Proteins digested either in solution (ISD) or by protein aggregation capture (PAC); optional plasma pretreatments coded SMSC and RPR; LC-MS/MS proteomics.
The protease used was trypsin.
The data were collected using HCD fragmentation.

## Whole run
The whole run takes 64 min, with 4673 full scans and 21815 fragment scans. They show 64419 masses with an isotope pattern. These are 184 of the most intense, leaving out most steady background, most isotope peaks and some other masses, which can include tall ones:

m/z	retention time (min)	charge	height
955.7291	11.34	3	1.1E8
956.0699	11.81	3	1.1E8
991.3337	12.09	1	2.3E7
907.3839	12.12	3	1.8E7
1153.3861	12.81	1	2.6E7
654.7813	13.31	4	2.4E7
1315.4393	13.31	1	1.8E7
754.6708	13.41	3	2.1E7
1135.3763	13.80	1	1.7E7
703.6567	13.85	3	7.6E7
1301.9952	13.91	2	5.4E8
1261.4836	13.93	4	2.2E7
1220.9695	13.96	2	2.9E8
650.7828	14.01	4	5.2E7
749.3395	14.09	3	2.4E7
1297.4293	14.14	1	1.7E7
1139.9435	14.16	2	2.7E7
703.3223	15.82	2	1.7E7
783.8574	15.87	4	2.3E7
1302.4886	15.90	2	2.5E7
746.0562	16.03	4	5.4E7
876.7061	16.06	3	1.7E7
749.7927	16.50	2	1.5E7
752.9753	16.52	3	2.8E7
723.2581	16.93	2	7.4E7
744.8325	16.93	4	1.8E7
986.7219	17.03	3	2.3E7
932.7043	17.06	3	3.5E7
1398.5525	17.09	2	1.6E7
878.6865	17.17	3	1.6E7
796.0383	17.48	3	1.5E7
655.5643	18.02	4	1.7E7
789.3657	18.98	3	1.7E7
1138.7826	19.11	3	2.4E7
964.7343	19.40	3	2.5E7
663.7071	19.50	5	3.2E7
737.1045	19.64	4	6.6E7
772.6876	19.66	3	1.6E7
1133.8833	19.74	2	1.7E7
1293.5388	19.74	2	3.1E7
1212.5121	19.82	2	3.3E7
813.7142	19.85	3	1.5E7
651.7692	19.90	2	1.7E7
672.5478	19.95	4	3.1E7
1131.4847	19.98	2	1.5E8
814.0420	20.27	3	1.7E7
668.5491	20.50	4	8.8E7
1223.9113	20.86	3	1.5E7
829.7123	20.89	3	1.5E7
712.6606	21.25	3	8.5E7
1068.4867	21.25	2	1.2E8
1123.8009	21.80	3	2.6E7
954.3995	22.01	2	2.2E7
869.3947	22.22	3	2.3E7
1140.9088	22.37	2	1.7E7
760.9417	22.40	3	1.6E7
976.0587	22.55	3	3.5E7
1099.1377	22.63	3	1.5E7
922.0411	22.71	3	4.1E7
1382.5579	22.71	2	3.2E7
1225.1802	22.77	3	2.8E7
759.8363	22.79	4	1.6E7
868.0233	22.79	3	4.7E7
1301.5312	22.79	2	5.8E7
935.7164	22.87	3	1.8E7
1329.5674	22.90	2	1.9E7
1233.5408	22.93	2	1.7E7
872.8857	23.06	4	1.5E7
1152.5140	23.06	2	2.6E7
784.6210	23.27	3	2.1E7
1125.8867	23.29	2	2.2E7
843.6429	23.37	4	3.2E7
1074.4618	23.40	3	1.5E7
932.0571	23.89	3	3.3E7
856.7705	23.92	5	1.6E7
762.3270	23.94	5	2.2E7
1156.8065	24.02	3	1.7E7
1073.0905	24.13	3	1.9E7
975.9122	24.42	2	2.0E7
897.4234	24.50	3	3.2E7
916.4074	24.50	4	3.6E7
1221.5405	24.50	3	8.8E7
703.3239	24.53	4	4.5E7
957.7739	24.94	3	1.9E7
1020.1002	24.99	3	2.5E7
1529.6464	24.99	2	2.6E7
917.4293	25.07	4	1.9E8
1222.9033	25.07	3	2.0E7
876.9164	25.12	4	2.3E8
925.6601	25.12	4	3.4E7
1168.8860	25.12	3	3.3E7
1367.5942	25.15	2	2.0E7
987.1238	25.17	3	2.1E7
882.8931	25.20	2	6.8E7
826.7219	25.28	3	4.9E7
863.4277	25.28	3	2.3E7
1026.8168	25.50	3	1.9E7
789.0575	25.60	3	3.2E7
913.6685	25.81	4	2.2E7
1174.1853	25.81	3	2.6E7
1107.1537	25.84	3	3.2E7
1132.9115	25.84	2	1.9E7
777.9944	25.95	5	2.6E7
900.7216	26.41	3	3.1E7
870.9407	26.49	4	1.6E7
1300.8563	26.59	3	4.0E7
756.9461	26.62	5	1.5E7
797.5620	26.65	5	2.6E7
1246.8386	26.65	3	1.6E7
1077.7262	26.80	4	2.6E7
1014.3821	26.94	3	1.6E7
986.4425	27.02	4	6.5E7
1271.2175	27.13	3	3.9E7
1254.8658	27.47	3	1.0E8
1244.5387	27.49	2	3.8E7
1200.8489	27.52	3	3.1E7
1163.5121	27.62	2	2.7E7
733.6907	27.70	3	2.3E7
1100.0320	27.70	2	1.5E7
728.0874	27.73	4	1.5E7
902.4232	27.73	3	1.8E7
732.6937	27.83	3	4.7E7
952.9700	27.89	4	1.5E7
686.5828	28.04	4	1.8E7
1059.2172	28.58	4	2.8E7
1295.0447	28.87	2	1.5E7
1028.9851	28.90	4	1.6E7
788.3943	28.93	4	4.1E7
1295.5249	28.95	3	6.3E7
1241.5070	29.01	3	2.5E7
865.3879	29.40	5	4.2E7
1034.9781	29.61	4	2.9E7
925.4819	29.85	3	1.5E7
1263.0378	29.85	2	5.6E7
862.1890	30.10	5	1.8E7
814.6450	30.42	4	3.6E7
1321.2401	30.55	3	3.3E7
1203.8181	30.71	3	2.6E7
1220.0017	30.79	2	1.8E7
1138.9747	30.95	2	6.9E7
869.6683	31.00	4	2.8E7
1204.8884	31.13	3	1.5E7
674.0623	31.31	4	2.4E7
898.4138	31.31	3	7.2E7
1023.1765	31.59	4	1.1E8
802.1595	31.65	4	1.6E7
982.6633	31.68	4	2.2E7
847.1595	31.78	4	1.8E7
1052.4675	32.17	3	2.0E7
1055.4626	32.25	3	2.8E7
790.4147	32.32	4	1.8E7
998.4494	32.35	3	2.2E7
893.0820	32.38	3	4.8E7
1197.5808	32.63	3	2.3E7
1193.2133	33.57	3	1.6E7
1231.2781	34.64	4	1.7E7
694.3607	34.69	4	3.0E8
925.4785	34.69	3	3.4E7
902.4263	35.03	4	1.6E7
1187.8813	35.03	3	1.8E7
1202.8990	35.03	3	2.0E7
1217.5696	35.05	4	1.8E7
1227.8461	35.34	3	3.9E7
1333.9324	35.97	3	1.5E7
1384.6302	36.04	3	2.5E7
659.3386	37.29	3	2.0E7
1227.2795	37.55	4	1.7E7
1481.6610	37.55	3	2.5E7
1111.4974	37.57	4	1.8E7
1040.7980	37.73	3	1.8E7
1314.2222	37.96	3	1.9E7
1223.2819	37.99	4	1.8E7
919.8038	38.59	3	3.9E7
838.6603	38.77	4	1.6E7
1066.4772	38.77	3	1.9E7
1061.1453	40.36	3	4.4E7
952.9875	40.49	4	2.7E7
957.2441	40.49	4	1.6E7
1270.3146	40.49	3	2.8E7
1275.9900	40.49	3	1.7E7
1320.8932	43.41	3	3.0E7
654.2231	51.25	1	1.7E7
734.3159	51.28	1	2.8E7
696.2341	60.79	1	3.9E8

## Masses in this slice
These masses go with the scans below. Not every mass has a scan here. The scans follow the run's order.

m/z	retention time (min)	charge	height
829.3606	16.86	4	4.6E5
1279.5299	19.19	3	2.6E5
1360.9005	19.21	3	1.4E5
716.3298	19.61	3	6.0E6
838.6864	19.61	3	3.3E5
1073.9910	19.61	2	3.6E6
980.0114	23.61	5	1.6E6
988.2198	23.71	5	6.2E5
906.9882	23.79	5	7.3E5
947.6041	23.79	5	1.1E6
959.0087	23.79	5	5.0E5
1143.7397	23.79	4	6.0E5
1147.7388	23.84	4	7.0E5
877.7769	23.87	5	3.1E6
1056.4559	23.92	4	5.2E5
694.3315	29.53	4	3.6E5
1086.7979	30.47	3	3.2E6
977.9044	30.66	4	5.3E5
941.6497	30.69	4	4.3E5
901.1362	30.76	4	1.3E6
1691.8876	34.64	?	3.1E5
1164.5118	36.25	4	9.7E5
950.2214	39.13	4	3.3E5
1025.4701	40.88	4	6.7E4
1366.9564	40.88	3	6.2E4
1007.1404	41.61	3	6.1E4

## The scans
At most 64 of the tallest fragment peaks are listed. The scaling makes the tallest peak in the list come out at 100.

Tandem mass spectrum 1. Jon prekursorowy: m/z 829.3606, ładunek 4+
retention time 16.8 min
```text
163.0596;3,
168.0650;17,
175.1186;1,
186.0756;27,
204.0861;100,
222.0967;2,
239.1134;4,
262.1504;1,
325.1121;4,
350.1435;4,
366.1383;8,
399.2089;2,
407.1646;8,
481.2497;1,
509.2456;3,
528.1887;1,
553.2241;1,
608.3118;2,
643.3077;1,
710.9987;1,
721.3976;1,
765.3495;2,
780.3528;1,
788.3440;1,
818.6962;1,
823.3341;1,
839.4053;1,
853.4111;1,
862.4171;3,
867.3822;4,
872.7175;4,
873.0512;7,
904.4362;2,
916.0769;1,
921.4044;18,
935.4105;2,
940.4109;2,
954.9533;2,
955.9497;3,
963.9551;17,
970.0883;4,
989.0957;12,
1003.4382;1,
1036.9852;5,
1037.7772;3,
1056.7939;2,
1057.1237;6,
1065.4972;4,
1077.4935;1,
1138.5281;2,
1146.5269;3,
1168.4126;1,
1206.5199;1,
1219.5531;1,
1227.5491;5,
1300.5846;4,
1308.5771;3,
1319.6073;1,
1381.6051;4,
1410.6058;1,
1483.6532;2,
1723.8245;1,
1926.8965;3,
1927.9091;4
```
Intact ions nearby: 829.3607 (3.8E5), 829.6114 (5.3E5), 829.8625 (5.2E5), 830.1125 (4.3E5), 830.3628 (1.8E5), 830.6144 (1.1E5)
Possible identities:
1) HTGNVVITNC(cam)SAAHSR with an N-glycan of about 1591 Da, composition not settled 90%
Peak assignments: 168.0650 [HexNAc-2H2O oxonium]; 175.1186 [y_1]; 186.0756 [HexNAc-H2O oxonium]; 204.0861 [HexNAc oxonium]; 239.1134 [b_2]; 262.1504 [y_2]; 366.1383 [HexHexNAc oxonium]; 399.2089 [y_3]; 481.2497 [a_5]; 509.2456 [b_5]; 528.1887 [Hex2HexNAc oxonium]; 608.3118 [b_6]; 721.3976 [b_7]; 788.3440 [y_7]; 818.6962 [Y4^3]; 862.4171 [Y0^2]; 872.7175 [Y5^3]; 873.0512 [Y5^3 M+1]; 963.9551 [Y1^2]; 1003.4382 [y_9]; 1036.9852 [Y1+Fuc^2]; 1065.4972 [Y2^2]; 1138.5281 [Y2+Fuc^2]; 1146.5269 [Y3^2]; 1227.5491 [Y4^2]; 1723.8245 [Y0]; 1926.8965 [Y1]; 1927.9091 [Y1 M+1]

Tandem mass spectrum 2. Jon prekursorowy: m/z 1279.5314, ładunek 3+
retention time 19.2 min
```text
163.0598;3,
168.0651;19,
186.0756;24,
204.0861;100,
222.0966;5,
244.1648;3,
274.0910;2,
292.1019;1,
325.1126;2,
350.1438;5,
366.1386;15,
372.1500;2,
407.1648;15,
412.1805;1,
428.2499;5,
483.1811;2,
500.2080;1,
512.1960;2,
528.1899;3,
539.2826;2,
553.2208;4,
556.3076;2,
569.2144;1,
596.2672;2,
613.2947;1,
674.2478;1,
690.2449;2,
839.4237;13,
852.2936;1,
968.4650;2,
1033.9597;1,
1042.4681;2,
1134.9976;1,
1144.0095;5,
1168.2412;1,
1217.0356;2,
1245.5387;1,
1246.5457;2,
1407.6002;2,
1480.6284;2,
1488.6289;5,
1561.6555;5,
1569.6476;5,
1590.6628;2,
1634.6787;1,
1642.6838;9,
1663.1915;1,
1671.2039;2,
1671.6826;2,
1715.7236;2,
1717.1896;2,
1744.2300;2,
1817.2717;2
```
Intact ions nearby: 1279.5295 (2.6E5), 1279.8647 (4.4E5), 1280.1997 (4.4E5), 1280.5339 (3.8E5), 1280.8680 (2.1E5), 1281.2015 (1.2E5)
Possible identities:
1) QDQQLQNC(cam)TEPGEQPSPK, glycosylated (about 1753 Da of glycan, composition uncertain) 90%
Peak assignments: 168.0651 [HexNAc-2H2O oxonium]; 186.0756 [HexNAc-H2O oxonium]; 204.0861 [HexNAc oxonium]; 244.1648 [y_2]; 366.1386 [HexHexNAc oxonium]; 372.1500 [b_3]; 412.1805 [internal PGEQ]; 428.2499 [y_4]; 483.1811 [b_4-NH3]; 500.2080 [b_4]; 512.1960 [HexHexNAcFuc oxonium]; 528.1899 [Hex2HexNAc oxonium]; 539.2826 [y_5-NH3]; 556.3076 [y_5]; 596.2672 [b_5-NH3]; 613.2947 [b_5]; 839.4237 [y_8]; 968.4650 [y_9]; 1042.4681 [Y0^2]; 1144.0095 [Y1^2]; 1217.0356 [Y1+Fuc^2]; 1407.6002 [Y4^2]; 1488.6289 [Y5^2]

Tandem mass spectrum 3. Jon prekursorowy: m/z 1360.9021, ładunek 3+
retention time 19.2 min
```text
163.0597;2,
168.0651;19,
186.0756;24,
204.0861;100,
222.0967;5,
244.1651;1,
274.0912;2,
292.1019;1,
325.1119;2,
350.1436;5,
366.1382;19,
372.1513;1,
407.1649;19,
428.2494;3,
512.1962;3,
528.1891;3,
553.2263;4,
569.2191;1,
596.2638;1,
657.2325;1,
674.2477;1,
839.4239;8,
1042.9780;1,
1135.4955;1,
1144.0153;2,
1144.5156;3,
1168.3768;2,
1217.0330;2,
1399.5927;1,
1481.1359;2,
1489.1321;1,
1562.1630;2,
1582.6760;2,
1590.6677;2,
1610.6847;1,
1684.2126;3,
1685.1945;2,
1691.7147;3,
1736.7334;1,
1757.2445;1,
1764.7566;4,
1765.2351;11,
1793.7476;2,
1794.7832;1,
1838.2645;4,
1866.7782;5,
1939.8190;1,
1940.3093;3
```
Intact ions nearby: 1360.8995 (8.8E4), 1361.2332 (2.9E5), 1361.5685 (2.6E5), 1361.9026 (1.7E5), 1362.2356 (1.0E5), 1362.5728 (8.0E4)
Possible identities:
1) QDQQLQNC(cam)TEPGEQPSPK carrying about 1997 Da of N-glycan of unsettled composition 90%
Peak assignments: 168.0651 [HexNAc-2H2O oxonium]; 186.0756 [HexNAc-H2O oxonium]; 204.0861 [HexNAc oxonium]; 244.1651 [y_2]; 366.1382 [HexHexNAc oxonium]; 372.1513 [b_3]; 428.2494 [y_4]; 512.1962 [HexHexNAcFuc oxonium]; 528.1891 [Hex2HexNAc oxonium]; 596.2638 [b_5-NH3]; 839.4239 [y_8]; 1144.0153 [Y1^2]; 1144.5156 [Y1^2 M+1]; 1217.0330 [Y1+Fuc^2]; 1399.5927 [b_12]

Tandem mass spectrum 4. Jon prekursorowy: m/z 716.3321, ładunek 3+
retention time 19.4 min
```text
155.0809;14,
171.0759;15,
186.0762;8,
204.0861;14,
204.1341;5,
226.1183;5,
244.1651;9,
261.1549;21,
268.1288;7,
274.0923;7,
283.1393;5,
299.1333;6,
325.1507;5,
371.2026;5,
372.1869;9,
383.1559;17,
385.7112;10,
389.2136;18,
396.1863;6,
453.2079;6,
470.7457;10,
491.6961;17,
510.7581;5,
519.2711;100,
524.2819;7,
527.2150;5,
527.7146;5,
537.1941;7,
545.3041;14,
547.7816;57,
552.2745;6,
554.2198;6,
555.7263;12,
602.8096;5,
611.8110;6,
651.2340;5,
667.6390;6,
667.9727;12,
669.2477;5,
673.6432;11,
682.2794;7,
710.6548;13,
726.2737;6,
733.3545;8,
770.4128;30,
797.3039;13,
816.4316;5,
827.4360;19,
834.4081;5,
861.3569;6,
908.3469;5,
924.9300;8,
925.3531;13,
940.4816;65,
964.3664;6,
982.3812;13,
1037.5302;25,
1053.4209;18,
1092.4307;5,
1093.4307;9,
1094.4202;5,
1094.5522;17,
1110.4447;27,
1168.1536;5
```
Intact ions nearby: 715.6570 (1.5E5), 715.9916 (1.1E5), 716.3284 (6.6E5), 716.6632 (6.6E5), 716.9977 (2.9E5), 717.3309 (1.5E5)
Possible identities:
1) AFRC(cam)ETC(cam)GASFVRDDSLR 60%
2) another sequence or form 40%
Peak assignments: 268.1288 [b_4^2]; 371.2026 [internal VRD]; 491.6961 [b_8^2]; 527.2150 [b_9^2]; 527.7146 [b_9^2 M+1]; 547.7816 [y_9^2]; 602.8096 [y_11-H2O^2]; 611.8110 [y_11^2]; 710.6548 [precursor-NH3^3]; 964.3664 [b_8-H2O]; 982.3812 [b_8]; 1053.4209 [b_9]; 1094.5522 [y_9]

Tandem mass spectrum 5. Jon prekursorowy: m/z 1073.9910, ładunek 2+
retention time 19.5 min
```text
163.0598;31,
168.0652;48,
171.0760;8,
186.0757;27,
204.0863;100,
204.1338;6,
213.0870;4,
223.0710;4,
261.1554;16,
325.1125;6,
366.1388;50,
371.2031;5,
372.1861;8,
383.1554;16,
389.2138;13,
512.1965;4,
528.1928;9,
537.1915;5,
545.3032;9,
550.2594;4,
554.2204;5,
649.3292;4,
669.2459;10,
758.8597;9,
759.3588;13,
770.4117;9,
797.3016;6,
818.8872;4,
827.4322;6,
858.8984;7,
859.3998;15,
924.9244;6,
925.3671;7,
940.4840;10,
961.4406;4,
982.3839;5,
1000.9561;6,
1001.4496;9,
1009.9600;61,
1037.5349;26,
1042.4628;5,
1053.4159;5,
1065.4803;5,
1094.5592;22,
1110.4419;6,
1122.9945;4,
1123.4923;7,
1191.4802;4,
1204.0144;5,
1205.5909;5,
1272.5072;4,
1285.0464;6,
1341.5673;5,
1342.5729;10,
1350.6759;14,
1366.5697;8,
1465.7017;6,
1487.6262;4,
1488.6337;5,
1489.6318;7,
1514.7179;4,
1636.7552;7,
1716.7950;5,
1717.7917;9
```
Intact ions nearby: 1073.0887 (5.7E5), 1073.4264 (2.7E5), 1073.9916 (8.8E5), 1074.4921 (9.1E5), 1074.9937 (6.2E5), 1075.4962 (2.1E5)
Possible identities:
1) AFRC(cam)ETC(cam)GASFVRDDSLR 60%
2) another sequence or form 40%
Peak assignments: 925.3671 [b_7]; 982.3839 [b_8]; 1053.4159 [b_9]; 1065.4803 [precursor-NH3^2]; 1094.5592 [y_9]; 1205.5909 [y_11-NH3]; 1465.7017 [y_13-H2O]

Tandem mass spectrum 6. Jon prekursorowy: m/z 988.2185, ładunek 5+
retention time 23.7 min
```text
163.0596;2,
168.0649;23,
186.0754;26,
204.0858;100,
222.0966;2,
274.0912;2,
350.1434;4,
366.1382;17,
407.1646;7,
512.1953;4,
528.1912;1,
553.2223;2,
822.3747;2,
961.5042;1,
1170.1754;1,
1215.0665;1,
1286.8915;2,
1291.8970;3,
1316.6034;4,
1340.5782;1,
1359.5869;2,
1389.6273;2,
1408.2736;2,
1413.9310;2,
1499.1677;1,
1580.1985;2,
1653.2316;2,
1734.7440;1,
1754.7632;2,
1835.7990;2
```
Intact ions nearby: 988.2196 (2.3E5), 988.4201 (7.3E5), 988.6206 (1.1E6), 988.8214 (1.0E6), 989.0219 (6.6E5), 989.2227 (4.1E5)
Possible identities: unknown

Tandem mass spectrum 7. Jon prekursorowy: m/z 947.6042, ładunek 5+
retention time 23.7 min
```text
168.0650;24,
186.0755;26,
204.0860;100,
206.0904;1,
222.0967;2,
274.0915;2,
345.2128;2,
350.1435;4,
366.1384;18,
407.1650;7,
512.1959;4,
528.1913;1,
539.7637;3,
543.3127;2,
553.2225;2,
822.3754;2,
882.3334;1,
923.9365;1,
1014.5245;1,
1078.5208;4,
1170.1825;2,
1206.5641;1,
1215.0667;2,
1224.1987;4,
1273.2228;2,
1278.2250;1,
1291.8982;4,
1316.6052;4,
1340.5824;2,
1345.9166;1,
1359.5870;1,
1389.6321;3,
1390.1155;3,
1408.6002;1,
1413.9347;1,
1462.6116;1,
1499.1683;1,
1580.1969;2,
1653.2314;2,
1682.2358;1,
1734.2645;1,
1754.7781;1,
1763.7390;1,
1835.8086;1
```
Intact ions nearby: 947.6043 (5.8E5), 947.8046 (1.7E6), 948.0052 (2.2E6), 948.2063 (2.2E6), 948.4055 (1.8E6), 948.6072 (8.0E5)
Possible identities: no reliable match

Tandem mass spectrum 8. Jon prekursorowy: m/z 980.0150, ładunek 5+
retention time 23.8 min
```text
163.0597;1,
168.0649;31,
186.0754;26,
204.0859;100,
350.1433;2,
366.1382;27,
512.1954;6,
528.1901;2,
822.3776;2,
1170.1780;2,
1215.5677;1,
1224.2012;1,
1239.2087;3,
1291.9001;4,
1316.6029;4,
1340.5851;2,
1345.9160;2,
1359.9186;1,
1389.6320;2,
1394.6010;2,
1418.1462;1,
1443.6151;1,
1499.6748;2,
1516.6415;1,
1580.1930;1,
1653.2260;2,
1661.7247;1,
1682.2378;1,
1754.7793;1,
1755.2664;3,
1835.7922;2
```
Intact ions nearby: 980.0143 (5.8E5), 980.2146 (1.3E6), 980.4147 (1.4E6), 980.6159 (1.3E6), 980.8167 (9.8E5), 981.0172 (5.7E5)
Possible identities: not identified

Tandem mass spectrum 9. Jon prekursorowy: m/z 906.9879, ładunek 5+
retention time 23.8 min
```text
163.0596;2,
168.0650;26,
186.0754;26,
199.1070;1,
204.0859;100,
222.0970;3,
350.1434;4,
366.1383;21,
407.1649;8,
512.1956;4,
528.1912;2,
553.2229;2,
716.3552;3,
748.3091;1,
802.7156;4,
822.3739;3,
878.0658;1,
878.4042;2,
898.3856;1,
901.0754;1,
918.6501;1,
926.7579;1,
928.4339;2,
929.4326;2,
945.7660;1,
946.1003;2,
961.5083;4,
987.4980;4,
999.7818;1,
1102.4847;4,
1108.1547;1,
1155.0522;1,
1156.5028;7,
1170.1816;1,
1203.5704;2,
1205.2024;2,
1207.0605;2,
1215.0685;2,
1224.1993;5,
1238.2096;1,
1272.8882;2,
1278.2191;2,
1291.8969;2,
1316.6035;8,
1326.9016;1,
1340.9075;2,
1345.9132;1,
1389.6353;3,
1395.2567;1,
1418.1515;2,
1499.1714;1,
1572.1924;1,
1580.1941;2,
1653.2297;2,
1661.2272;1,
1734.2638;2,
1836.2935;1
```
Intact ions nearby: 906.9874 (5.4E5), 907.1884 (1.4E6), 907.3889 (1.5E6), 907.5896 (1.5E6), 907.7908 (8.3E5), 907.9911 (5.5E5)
Possible identities: unknown

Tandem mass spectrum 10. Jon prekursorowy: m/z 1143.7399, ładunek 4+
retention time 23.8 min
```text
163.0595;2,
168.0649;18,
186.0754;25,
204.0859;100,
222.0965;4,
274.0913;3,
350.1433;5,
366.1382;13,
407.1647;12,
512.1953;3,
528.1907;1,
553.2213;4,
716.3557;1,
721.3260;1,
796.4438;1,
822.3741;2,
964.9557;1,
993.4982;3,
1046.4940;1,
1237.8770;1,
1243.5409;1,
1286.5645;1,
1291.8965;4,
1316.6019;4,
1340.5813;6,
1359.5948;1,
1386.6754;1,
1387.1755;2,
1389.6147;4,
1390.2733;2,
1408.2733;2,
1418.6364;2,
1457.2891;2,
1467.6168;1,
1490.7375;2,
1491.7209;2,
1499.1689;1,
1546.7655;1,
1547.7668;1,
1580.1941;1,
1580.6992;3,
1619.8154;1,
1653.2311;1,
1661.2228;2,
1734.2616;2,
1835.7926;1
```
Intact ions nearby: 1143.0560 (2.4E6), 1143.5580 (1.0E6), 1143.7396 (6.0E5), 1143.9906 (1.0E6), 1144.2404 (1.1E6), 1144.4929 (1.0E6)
Possible identities: none found

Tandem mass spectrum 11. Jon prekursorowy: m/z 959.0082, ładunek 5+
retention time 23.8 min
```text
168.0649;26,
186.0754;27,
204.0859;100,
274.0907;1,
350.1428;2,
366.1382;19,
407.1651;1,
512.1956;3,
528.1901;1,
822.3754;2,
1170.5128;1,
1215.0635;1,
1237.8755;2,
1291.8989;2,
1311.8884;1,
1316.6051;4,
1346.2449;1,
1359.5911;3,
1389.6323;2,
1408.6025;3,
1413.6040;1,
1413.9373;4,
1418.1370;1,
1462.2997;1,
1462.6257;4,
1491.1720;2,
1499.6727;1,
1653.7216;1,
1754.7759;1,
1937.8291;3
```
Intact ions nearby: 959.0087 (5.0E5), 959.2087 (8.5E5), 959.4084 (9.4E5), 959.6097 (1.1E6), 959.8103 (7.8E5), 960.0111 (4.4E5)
Possible identities: unidentified

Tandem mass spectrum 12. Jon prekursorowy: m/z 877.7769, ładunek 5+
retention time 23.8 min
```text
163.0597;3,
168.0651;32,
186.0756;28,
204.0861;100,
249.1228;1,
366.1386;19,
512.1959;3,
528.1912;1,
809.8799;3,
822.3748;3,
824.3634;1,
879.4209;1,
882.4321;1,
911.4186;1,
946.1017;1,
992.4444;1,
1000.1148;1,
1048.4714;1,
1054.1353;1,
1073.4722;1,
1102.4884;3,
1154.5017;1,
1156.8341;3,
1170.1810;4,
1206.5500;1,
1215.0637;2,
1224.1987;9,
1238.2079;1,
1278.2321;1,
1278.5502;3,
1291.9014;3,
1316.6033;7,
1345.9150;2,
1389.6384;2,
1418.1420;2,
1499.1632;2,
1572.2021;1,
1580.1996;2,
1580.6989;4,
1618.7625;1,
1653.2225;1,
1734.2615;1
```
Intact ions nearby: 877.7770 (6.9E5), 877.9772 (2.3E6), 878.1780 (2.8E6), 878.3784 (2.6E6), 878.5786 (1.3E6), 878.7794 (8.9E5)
Possible identities: unassigned

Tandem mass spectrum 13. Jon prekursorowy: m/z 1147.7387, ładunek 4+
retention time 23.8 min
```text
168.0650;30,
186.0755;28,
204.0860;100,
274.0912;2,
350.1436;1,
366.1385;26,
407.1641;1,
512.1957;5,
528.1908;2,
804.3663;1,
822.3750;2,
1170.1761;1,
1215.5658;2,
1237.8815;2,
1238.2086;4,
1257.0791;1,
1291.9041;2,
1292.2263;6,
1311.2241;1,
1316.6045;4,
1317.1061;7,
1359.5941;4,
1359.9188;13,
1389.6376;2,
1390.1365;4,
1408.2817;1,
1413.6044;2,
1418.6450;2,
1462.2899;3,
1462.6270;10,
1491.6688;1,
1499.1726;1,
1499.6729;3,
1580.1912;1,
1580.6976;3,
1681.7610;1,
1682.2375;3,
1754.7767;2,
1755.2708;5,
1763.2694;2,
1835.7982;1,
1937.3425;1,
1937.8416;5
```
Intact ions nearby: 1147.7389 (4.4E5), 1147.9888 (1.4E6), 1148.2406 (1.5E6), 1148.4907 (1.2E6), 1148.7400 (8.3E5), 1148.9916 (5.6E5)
Possible identities: unassigned

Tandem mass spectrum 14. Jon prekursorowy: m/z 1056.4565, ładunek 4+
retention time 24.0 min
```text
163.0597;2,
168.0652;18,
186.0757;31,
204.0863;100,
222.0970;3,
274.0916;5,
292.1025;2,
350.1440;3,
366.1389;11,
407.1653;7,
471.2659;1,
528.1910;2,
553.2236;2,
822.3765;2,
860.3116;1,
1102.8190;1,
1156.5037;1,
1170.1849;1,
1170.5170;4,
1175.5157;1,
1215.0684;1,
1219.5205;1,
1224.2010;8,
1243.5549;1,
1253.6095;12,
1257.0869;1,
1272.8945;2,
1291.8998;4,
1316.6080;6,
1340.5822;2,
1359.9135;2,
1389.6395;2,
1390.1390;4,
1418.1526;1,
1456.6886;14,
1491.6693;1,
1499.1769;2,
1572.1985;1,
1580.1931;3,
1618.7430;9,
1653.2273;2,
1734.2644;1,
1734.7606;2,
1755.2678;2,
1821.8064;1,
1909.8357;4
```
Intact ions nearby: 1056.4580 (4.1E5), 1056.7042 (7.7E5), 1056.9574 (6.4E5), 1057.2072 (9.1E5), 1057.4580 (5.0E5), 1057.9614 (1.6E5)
Possible identities: unassigned

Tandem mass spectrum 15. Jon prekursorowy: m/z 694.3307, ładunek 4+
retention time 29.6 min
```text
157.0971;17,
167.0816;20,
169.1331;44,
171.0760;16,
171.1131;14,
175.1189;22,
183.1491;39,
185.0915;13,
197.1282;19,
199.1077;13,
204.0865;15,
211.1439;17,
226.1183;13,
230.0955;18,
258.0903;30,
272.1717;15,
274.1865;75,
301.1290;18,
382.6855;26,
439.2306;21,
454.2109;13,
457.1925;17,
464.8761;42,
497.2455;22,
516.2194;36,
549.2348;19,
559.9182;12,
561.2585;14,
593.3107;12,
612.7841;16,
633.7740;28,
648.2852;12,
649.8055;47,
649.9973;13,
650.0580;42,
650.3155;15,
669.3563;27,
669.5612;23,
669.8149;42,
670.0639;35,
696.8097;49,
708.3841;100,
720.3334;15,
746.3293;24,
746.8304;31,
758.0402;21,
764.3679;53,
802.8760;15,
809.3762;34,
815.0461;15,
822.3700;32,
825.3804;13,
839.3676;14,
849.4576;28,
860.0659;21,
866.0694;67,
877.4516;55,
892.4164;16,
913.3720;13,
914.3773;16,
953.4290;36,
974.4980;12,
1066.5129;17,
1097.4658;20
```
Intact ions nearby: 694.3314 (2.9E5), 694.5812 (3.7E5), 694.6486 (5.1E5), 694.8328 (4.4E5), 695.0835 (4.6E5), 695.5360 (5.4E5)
Possible identities:
1) VPIMENHIC(cam)DAKYHLGAYTGDDVR 90%
Peak assignments: 169.1331 [a_2]; 175.1189 [y_1]; 197.1282 [b_2]; 274.1865 [y_2]; 561.2585 [y_5]; 669.5612 [y_23^4]; 669.8149 [y_23^4 M+1]; 670.0639 [y_23^4 M+2]; 822.3700 [y_21^3]; 825.3804 [y_7]; 860.0659 [y_22^3]; 892.4164 [y_23^3]; 953.4290 [y_9]; 1066.5129 [y_10]

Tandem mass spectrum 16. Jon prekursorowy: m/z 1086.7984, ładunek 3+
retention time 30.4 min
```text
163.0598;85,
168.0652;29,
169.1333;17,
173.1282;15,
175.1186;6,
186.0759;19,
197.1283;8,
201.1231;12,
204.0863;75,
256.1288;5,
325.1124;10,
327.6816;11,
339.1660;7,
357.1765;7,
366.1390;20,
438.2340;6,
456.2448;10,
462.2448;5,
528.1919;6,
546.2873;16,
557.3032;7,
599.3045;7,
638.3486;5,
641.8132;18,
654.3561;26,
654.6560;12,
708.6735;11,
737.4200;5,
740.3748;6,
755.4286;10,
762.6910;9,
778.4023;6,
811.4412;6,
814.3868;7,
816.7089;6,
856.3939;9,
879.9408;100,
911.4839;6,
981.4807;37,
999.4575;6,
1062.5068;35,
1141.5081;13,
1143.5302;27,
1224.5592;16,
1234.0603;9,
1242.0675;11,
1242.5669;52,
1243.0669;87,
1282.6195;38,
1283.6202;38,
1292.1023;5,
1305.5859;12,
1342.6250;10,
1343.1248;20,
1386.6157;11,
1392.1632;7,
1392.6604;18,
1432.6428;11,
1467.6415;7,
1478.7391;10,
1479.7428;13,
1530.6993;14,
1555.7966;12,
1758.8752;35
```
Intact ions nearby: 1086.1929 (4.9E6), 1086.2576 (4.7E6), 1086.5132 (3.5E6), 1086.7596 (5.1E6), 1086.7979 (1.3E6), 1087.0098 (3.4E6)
Possible identities:
1) SAN(HexNAc2Hex8)STLAQALHWTR 90%
Peak assignments: 168.0652 [HexNAc-2H2O oxonium]; 175.1186 [y_1]; 186.0759 [HexNAc-H2O oxonium]; 204.0863 [HexNAc oxonium]; 366.1390 [HexHexNAc oxonium]; 456.2448 [y_7^2]; 462.2448 [y_3]; 528.1919 [Hex2HexNAc oxonium]; 599.3045 [y_4]; 654.6560 [Y2^3]; 708.6735 [Y3^3]; 762.6910 [Y4^3]; 778.4023 [Y0^2]; 816.7089 [Y5^3]; 879.9408 [Y1^2]; 911.4839 [y_7]; 981.4807 [Y2^2]; 1062.5068 [Y3^2]; 1143.5302 [Y4^2]; 1224.5592 [Y5^2]; 1555.7966 [Y0]; 1758.8752 [Y1]

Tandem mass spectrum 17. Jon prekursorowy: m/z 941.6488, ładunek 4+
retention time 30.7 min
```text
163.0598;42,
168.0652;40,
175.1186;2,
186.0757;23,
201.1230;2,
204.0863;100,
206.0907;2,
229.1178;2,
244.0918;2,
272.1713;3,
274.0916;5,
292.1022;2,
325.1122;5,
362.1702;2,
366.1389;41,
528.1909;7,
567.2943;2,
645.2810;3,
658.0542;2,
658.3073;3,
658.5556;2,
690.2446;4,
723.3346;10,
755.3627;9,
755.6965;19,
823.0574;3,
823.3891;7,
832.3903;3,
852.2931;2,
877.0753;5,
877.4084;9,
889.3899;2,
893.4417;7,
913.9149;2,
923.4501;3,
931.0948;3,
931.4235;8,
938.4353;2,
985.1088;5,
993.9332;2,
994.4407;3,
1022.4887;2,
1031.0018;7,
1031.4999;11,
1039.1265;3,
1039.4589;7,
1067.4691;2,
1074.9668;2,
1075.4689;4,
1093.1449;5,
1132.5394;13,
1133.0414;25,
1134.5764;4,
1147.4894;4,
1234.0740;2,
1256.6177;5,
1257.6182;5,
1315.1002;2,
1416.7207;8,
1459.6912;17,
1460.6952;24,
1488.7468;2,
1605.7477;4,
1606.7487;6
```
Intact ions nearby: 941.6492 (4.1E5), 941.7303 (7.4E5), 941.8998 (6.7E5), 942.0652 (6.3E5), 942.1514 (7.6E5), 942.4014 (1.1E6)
Possible identities:
1) NESDKAPWPLSLPGC(cam)PHR carrying about 1703 Da of N-glycan of unsettled composition 90%
Peak assignments: 168.0652 [HexNAc-2H2O oxonium]; 175.1186 [y_1]; 186.0757 [HexNAc-H2O oxonium]; 201.1230 [internal LS]; 204.0863 [HexNAc oxonium]; 244.0918 [b_2]; 362.1702 [y_6^2]; 366.1389 [HexHexNAc oxonium]; 528.1909 [Hex2HexNAc oxonium]; 567.2943 [y_10^2]; 645.2810 [b_6]; 658.0542 [Y3^4]; 658.3073 [Y3^4 M+1]; 658.5556 [Y3^4 M+2]; 723.3346 [y_6]; 755.3627 [Y1^3]; 755.6965 [Y1^3 M+1]; 823.0574 [Y2^3]; 823.3891 [Y2^3 M+1]; 877.0753 [Y3^3]; 877.4084 [Y3^3 M+1]; 923.4501 [y_8]; 931.0948 [Y4^3]; 985.1088 [Y5^3]; 1031.0018 [Y0^2]; 1031.4999 [Y0^2 M+1]; 1132.5394 [Y1^2]; 1133.0414 [Y1^2 M+1]; 1234.0740 [Y2^2]; 1315.1002 [Y3^2]; 1416.7207 [y_12]

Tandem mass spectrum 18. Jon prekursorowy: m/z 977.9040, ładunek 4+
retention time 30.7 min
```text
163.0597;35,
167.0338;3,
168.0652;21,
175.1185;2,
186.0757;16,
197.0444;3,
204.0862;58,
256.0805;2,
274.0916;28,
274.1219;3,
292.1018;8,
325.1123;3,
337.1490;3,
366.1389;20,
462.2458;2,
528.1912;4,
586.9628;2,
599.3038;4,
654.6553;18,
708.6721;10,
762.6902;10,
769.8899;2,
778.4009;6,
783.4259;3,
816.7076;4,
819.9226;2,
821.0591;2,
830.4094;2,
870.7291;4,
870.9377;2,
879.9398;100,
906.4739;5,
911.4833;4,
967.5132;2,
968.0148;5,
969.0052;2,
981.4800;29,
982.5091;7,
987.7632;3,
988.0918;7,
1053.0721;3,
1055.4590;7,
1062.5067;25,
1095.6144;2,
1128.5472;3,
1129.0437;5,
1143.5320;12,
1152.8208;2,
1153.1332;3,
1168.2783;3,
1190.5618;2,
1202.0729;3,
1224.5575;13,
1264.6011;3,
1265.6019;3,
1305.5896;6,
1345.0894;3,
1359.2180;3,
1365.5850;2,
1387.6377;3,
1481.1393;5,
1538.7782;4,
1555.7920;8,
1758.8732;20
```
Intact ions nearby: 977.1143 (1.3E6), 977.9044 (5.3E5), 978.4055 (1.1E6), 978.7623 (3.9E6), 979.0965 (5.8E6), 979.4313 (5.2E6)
Possible identities:
1) SANSTLAQALHWTR with an N-glycan of about 2351 Da, composition not settled, taking the precursor as the M+2 isotope peak 90%
Peak assignments: 168.0652 [HexNAc-2H2O oxonium]; 175.1185 [y_1]; 186.0757 [HexNAc-H2O oxonium]; 204.0862 [HexNAc oxonium]; 366.1389 [HexHexNAc oxonium]; 462.2458 [y_3]; 528.1912 [Hex2HexNAc oxonium]; 586.9628 [Y1^3]; 599.3038 [y_4]; 654.6553 [Y2^3]; 708.6721 [Y3^3]; 762.6902 [Y4^3]; 778.4009 [Y0^2]; 783.4259 [y_6]; 816.7076 [Y5^3]; 879.9398 [Y1^2]; 911.4833 [y_7]; 981.4800 [Y2^2]; 1062.5067 [Y3^2]; 1095.6144 [y_9]; 1143.5320 [Y4^2]; 1224.5575 [Y5^2]; 1555.7920 [Y0]; 1758.8732 [Y1]

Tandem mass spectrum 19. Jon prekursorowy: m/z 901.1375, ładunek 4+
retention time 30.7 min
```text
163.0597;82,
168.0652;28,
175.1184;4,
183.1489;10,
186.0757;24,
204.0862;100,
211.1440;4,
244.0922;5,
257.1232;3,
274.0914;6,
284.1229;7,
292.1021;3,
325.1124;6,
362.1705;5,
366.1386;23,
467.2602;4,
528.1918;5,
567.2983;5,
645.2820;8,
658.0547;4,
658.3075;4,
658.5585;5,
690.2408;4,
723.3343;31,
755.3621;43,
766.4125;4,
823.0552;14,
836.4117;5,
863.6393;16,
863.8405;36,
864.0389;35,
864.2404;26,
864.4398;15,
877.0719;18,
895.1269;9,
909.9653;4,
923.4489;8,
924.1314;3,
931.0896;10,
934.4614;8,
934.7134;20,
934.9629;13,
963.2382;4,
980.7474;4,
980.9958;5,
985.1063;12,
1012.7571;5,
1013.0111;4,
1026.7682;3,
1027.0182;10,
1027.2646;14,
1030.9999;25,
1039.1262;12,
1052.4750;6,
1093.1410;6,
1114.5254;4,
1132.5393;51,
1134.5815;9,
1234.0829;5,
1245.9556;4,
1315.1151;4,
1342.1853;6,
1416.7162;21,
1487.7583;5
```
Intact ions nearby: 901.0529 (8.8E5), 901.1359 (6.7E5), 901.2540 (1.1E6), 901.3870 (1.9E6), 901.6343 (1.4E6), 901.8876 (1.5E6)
Possible identities:
1) NESDKAPWPLSLPGC(cam)PHR with an N-glycan of about 1541 Da, composition not settled 90%
Peak assignments: 168.0652 [HexNAc-2H2O oxonium]; 175.1184 [y_1]; 183.1489 [internal PL-CO]; 186.0757 [HexNAc-H2O oxonium]; 204.0862 [HexNAc oxonium]; 211.1440 [internal PL]; 244.0922 [b_2]; 362.1705 [y_6^2]; 366.1386 [HexHexNAc oxonium]; 528.1918 [Hex2HexNAc oxonium]; 567.2983 [y_10^2]; 645.2820 [b_6]; 658.0547 [Y3^4]; 658.3075 [Y3^4 M+1]; 658.5585 [Y3^4 M+2]; 723.3343 [y_6]; 755.3621 [Y1^3]; 823.0552 [Y2^3]; 836.4117 [y_7]; 877.0719 [Y3^3]; 923.4489 [y_8]; 931.0896 [Y4^3]; 985.1063 [Y5^3]; 1030.9999 [Y0^2]; 1132.5393 [Y1^2]; 1234.0829 [Y2^2]; 1315.1151 [Y3^2]; 1416.7162 [y_12]; 1487.7583 [y_13]

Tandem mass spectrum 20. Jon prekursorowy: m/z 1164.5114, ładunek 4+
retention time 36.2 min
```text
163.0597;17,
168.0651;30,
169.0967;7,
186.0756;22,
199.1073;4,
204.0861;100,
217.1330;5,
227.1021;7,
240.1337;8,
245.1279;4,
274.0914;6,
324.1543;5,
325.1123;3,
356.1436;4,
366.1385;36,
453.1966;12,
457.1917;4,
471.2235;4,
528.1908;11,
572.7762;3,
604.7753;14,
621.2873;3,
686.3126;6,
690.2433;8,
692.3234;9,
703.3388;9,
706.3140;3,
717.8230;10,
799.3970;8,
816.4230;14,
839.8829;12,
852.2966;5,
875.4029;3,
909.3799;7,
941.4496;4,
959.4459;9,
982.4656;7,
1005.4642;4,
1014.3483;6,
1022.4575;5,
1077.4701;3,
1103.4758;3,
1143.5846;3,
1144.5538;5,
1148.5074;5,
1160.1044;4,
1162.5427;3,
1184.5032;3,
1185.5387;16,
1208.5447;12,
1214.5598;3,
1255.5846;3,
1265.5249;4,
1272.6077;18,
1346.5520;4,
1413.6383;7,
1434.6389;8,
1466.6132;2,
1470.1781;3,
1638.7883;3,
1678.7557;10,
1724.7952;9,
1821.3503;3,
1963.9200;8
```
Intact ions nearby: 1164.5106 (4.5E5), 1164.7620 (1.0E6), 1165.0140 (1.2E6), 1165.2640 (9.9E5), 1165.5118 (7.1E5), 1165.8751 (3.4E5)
Possible identities: no peptide assigned

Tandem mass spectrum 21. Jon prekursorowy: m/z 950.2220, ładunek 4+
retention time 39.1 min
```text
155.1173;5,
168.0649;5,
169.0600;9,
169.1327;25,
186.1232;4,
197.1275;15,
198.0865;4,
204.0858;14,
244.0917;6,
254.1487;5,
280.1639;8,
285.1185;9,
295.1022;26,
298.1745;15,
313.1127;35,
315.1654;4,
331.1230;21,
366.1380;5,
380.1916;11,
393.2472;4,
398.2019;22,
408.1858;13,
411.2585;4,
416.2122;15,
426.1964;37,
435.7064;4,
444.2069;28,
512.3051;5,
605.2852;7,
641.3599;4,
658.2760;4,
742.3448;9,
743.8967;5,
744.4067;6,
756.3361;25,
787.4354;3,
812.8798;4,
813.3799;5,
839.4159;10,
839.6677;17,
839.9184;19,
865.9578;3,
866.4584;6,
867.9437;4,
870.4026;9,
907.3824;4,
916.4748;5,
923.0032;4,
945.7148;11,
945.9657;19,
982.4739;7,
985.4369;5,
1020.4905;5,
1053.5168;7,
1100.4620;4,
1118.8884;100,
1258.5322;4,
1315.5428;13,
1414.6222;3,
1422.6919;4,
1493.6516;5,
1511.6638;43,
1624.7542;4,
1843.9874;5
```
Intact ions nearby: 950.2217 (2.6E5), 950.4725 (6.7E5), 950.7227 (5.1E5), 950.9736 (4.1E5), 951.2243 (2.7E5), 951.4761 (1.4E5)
Possible identities:
1) EGGSIPVTLTFQEATGKNVMLLPVGSADDGAHSQNEK 90%
Peak assignments: 169.0600 [b_2-H2O]; 169.1327 [internal PV-CO]; 186.1232 [internal GK]; 197.1275 [internal PV]; 244.0917 [b_3]; 254.1487 [internal PVG]; 280.1639 [internal SIP-H2O]; 298.1745 [internal SIP]; 313.1127 [b_4-H2O]; 315.1654 [internal GGSI]; 331.1230 [b_4]; 411.2585 [internal IPVT]; 416.2122 [a_5]; 426.1964 [b_5-H2O]; 435.7064 [y_8^2]; 444.2069 [b_5]; 512.3051 [internal PVTLT]; 605.2852 [y_5]; 658.2760 [y_13^2]; 742.3448 [y_6]; 756.3361 [y_15^2]; 812.8798 [y_16^2]; 813.3799 [y_7]; 870.4026 [y_8]; 945.7148 [precursor-H2O^4]; 945.9657 [precursor-NH3^4]; 985.4369 [y_9]; 1053.5168 [y_30^3]; 1100.4620 [y_10]; 1118.8884 [y_32^3]; 1258.5322 [y_12]; 1315.5428 [y_13]; 1414.6222 [y_14]; 1493.6516 [y_15-H2O]; 1511.6638 [y_15]; 1624.7542 [y_16]

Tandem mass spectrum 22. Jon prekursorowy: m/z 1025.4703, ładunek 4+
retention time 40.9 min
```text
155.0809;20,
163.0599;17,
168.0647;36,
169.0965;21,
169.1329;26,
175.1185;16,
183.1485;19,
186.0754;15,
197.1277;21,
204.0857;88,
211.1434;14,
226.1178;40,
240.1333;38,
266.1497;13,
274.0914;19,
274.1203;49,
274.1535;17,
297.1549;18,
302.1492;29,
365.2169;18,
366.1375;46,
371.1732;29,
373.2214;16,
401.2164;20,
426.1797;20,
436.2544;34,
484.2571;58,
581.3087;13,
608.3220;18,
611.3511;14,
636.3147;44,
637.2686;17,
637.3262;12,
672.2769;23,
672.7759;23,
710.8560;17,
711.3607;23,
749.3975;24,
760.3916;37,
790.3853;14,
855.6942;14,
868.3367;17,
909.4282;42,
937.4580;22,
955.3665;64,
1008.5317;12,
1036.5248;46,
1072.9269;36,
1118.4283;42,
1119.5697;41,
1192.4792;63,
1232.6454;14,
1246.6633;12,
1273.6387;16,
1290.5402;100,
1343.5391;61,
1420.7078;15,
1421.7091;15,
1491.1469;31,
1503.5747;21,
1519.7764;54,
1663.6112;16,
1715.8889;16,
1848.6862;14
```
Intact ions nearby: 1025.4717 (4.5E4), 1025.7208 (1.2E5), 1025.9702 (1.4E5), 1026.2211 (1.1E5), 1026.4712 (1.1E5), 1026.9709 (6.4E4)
Possible identities:
1) LC(cam)PLPPAC(cam)PLPGFVPVPAAPQAGQC(cam)C(cam)PQYSC(cam)AC(cam)NTSR 99%
Peak assignments: 155.0809 [internal PG]; 169.0965 [internal PA]; 169.1329 [internal VP-CO]; 175.1185 [y_1]; 183.1485 [internal PL-CO]; 197.1277 [internal VP]; 211.1434 [internal PL]; 226.1178 [internal PQ]; 240.1333 [internal PAA]; 266.1497 [internal PPA]; 274.1203 [b_2]; 297.1549 [internal APQ]; 302.1492 [internal PGF]; 365.2169 [internal PLPG]; 371.1732 [b_3]; 401.2164 [internal PGFV]; 426.1797 [internal PPAC(cam)]; 436.2544 [internal PVPAA]; 484.2571 [b_4]; 581.3087 [b_5]; 611.3511 [internal PLPGFV]; 636.3147 [internal PLPPAC(cam)]; 637.2686 [y_5]; 672.2769 [y_11^2]; 672.7759 [y_11^2 M+1]; 749.3975 [b_7]; 868.3367 [y_7]; 909.4282 [b_8]; 955.3665 [y_8]; 1072.9269 [y_18^2]; 1118.4283 [y_9]; 1119.5697 [b_10]; 1192.4792 [y_21^2]; 1273.6387 [b_12]; 1290.5402 [y_23^2]; 1343.5391 [y_11]; 1420.7078 [b_13]; 1421.7091 [b_13 M+1]; 1503.5747 [y_12]; 1519.7764 [b_14]; 1663.6112 [y_13]; 1715.8889 [b_16]; 1848.6862 [y_15]

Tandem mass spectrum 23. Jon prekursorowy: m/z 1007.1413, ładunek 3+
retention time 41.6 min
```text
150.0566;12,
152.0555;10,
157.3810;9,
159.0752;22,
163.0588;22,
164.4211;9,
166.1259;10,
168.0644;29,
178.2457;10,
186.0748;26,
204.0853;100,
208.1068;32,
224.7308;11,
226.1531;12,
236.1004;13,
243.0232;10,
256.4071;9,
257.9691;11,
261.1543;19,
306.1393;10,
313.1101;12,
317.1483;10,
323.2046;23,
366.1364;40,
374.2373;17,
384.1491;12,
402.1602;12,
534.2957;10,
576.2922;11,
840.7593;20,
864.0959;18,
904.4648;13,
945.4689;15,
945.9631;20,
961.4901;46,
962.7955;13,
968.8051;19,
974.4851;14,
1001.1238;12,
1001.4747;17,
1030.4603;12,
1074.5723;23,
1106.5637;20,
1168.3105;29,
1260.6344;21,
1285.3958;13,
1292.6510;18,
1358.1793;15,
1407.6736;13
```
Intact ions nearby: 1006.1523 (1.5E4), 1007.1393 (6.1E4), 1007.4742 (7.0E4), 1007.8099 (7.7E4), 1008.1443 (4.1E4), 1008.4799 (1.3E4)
Possible identities:
1) TGSSS(ph)PPGGPPKPGSQLDSMLGSLQSDLNK 60%
2) TGS(ph)SSPPGGPPKPGSQLDSMLGSLQSDLNK 15%
3) TGSS(ph)SPPGGPPKPGSQLDSMLGSLQSDLNK 10%
Same sequence; the site is what is uncertain.
Peak assignments (top candidate): 159.0752 [b_2]; 261.1543 [y_2]; 323.2046 [internal PPK]; 374.2373 [y_3]; 402.1602 [b_5-H3PO4]; 576.2922 [y_5]; 904.4648 [y_8]; 945.4689 [y_18^2]; 945.9631 [y_18^2 M+1]; 961.4901 [y_9]; 974.4851 [precursor-H3PO4^3]; 1001.1238 [precursor-H2O^3]; 1074.5723 [y_10]; 1106.5637 [y_21^2]; 1260.6344 [y_25^2]; 1292.6510 [y_12]; 1407.6736 [y_13]

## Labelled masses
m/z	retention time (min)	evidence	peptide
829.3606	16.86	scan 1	HTGNVVITNC(cam)SAAHSR, glycosylated (about 1591 Da of glycan, composition uncertain)
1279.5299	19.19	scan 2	QDQQLQNC(cam)TEPGEQPSPK with an N-glycan of about 1753 Da, composition not settled
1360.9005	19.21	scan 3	QDQQLQNC(cam)TEPGEQPSPK with an N-glycan of about 1997 Da, composition not settled
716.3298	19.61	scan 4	AFRC(cam)ETC(cam)GASFVRDDSLR (uncertain)
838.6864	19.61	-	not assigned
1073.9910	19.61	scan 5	AFRC(cam)ETC(cam)GASFVRDDSLR (uncertain)
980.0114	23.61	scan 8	not assigned
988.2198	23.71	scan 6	not assigned
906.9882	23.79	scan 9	not assigned
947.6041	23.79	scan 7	not assigned
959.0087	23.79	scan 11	not assigned
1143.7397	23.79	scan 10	not assigned
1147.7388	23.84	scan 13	not assigned
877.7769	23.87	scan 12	not assigned
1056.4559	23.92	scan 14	not assigned
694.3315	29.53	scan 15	VPIMENHIC(cam)DAKYHLGAYTGDDVR
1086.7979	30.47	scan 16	SAN(HexNAc2Hex8)STLAQALHWTR
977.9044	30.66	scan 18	SANSTLAQALHWTR carrying about 2351 Da of N-glycan of unsettled composition, taking the precursor as the M+2 isotope peak
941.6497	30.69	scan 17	NESDKAPWPLSLPGC(cam)PHR with an N-glycan of about 1703 Da, composition not settled
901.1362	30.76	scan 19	NESDKAPWPLSLPGC(cam)PHR carrying about 1541 Da of N-glycan of unsettled composition
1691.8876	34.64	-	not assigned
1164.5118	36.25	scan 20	not assigned
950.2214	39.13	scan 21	EGGSIPVTLTFQEATGKNVMLLPVGSADDGAHSQNEK
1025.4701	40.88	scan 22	LC(cam)PLPPAC(cam)PLPGFVPVPAAPQAGQC(cam)C(cam)PQYSC(cam)AC(cam)NTSR
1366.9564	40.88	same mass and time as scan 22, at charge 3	LC(cam)PLPPAC(cam)PLPGFVPVPAAPQAGQC(cam)C(cam)PQYSC(cam)AC(cam)NTSR
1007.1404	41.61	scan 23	TGSSS(ph)PPGGPPKPGSQLDSMLGSLQSDLNK (site uncertain)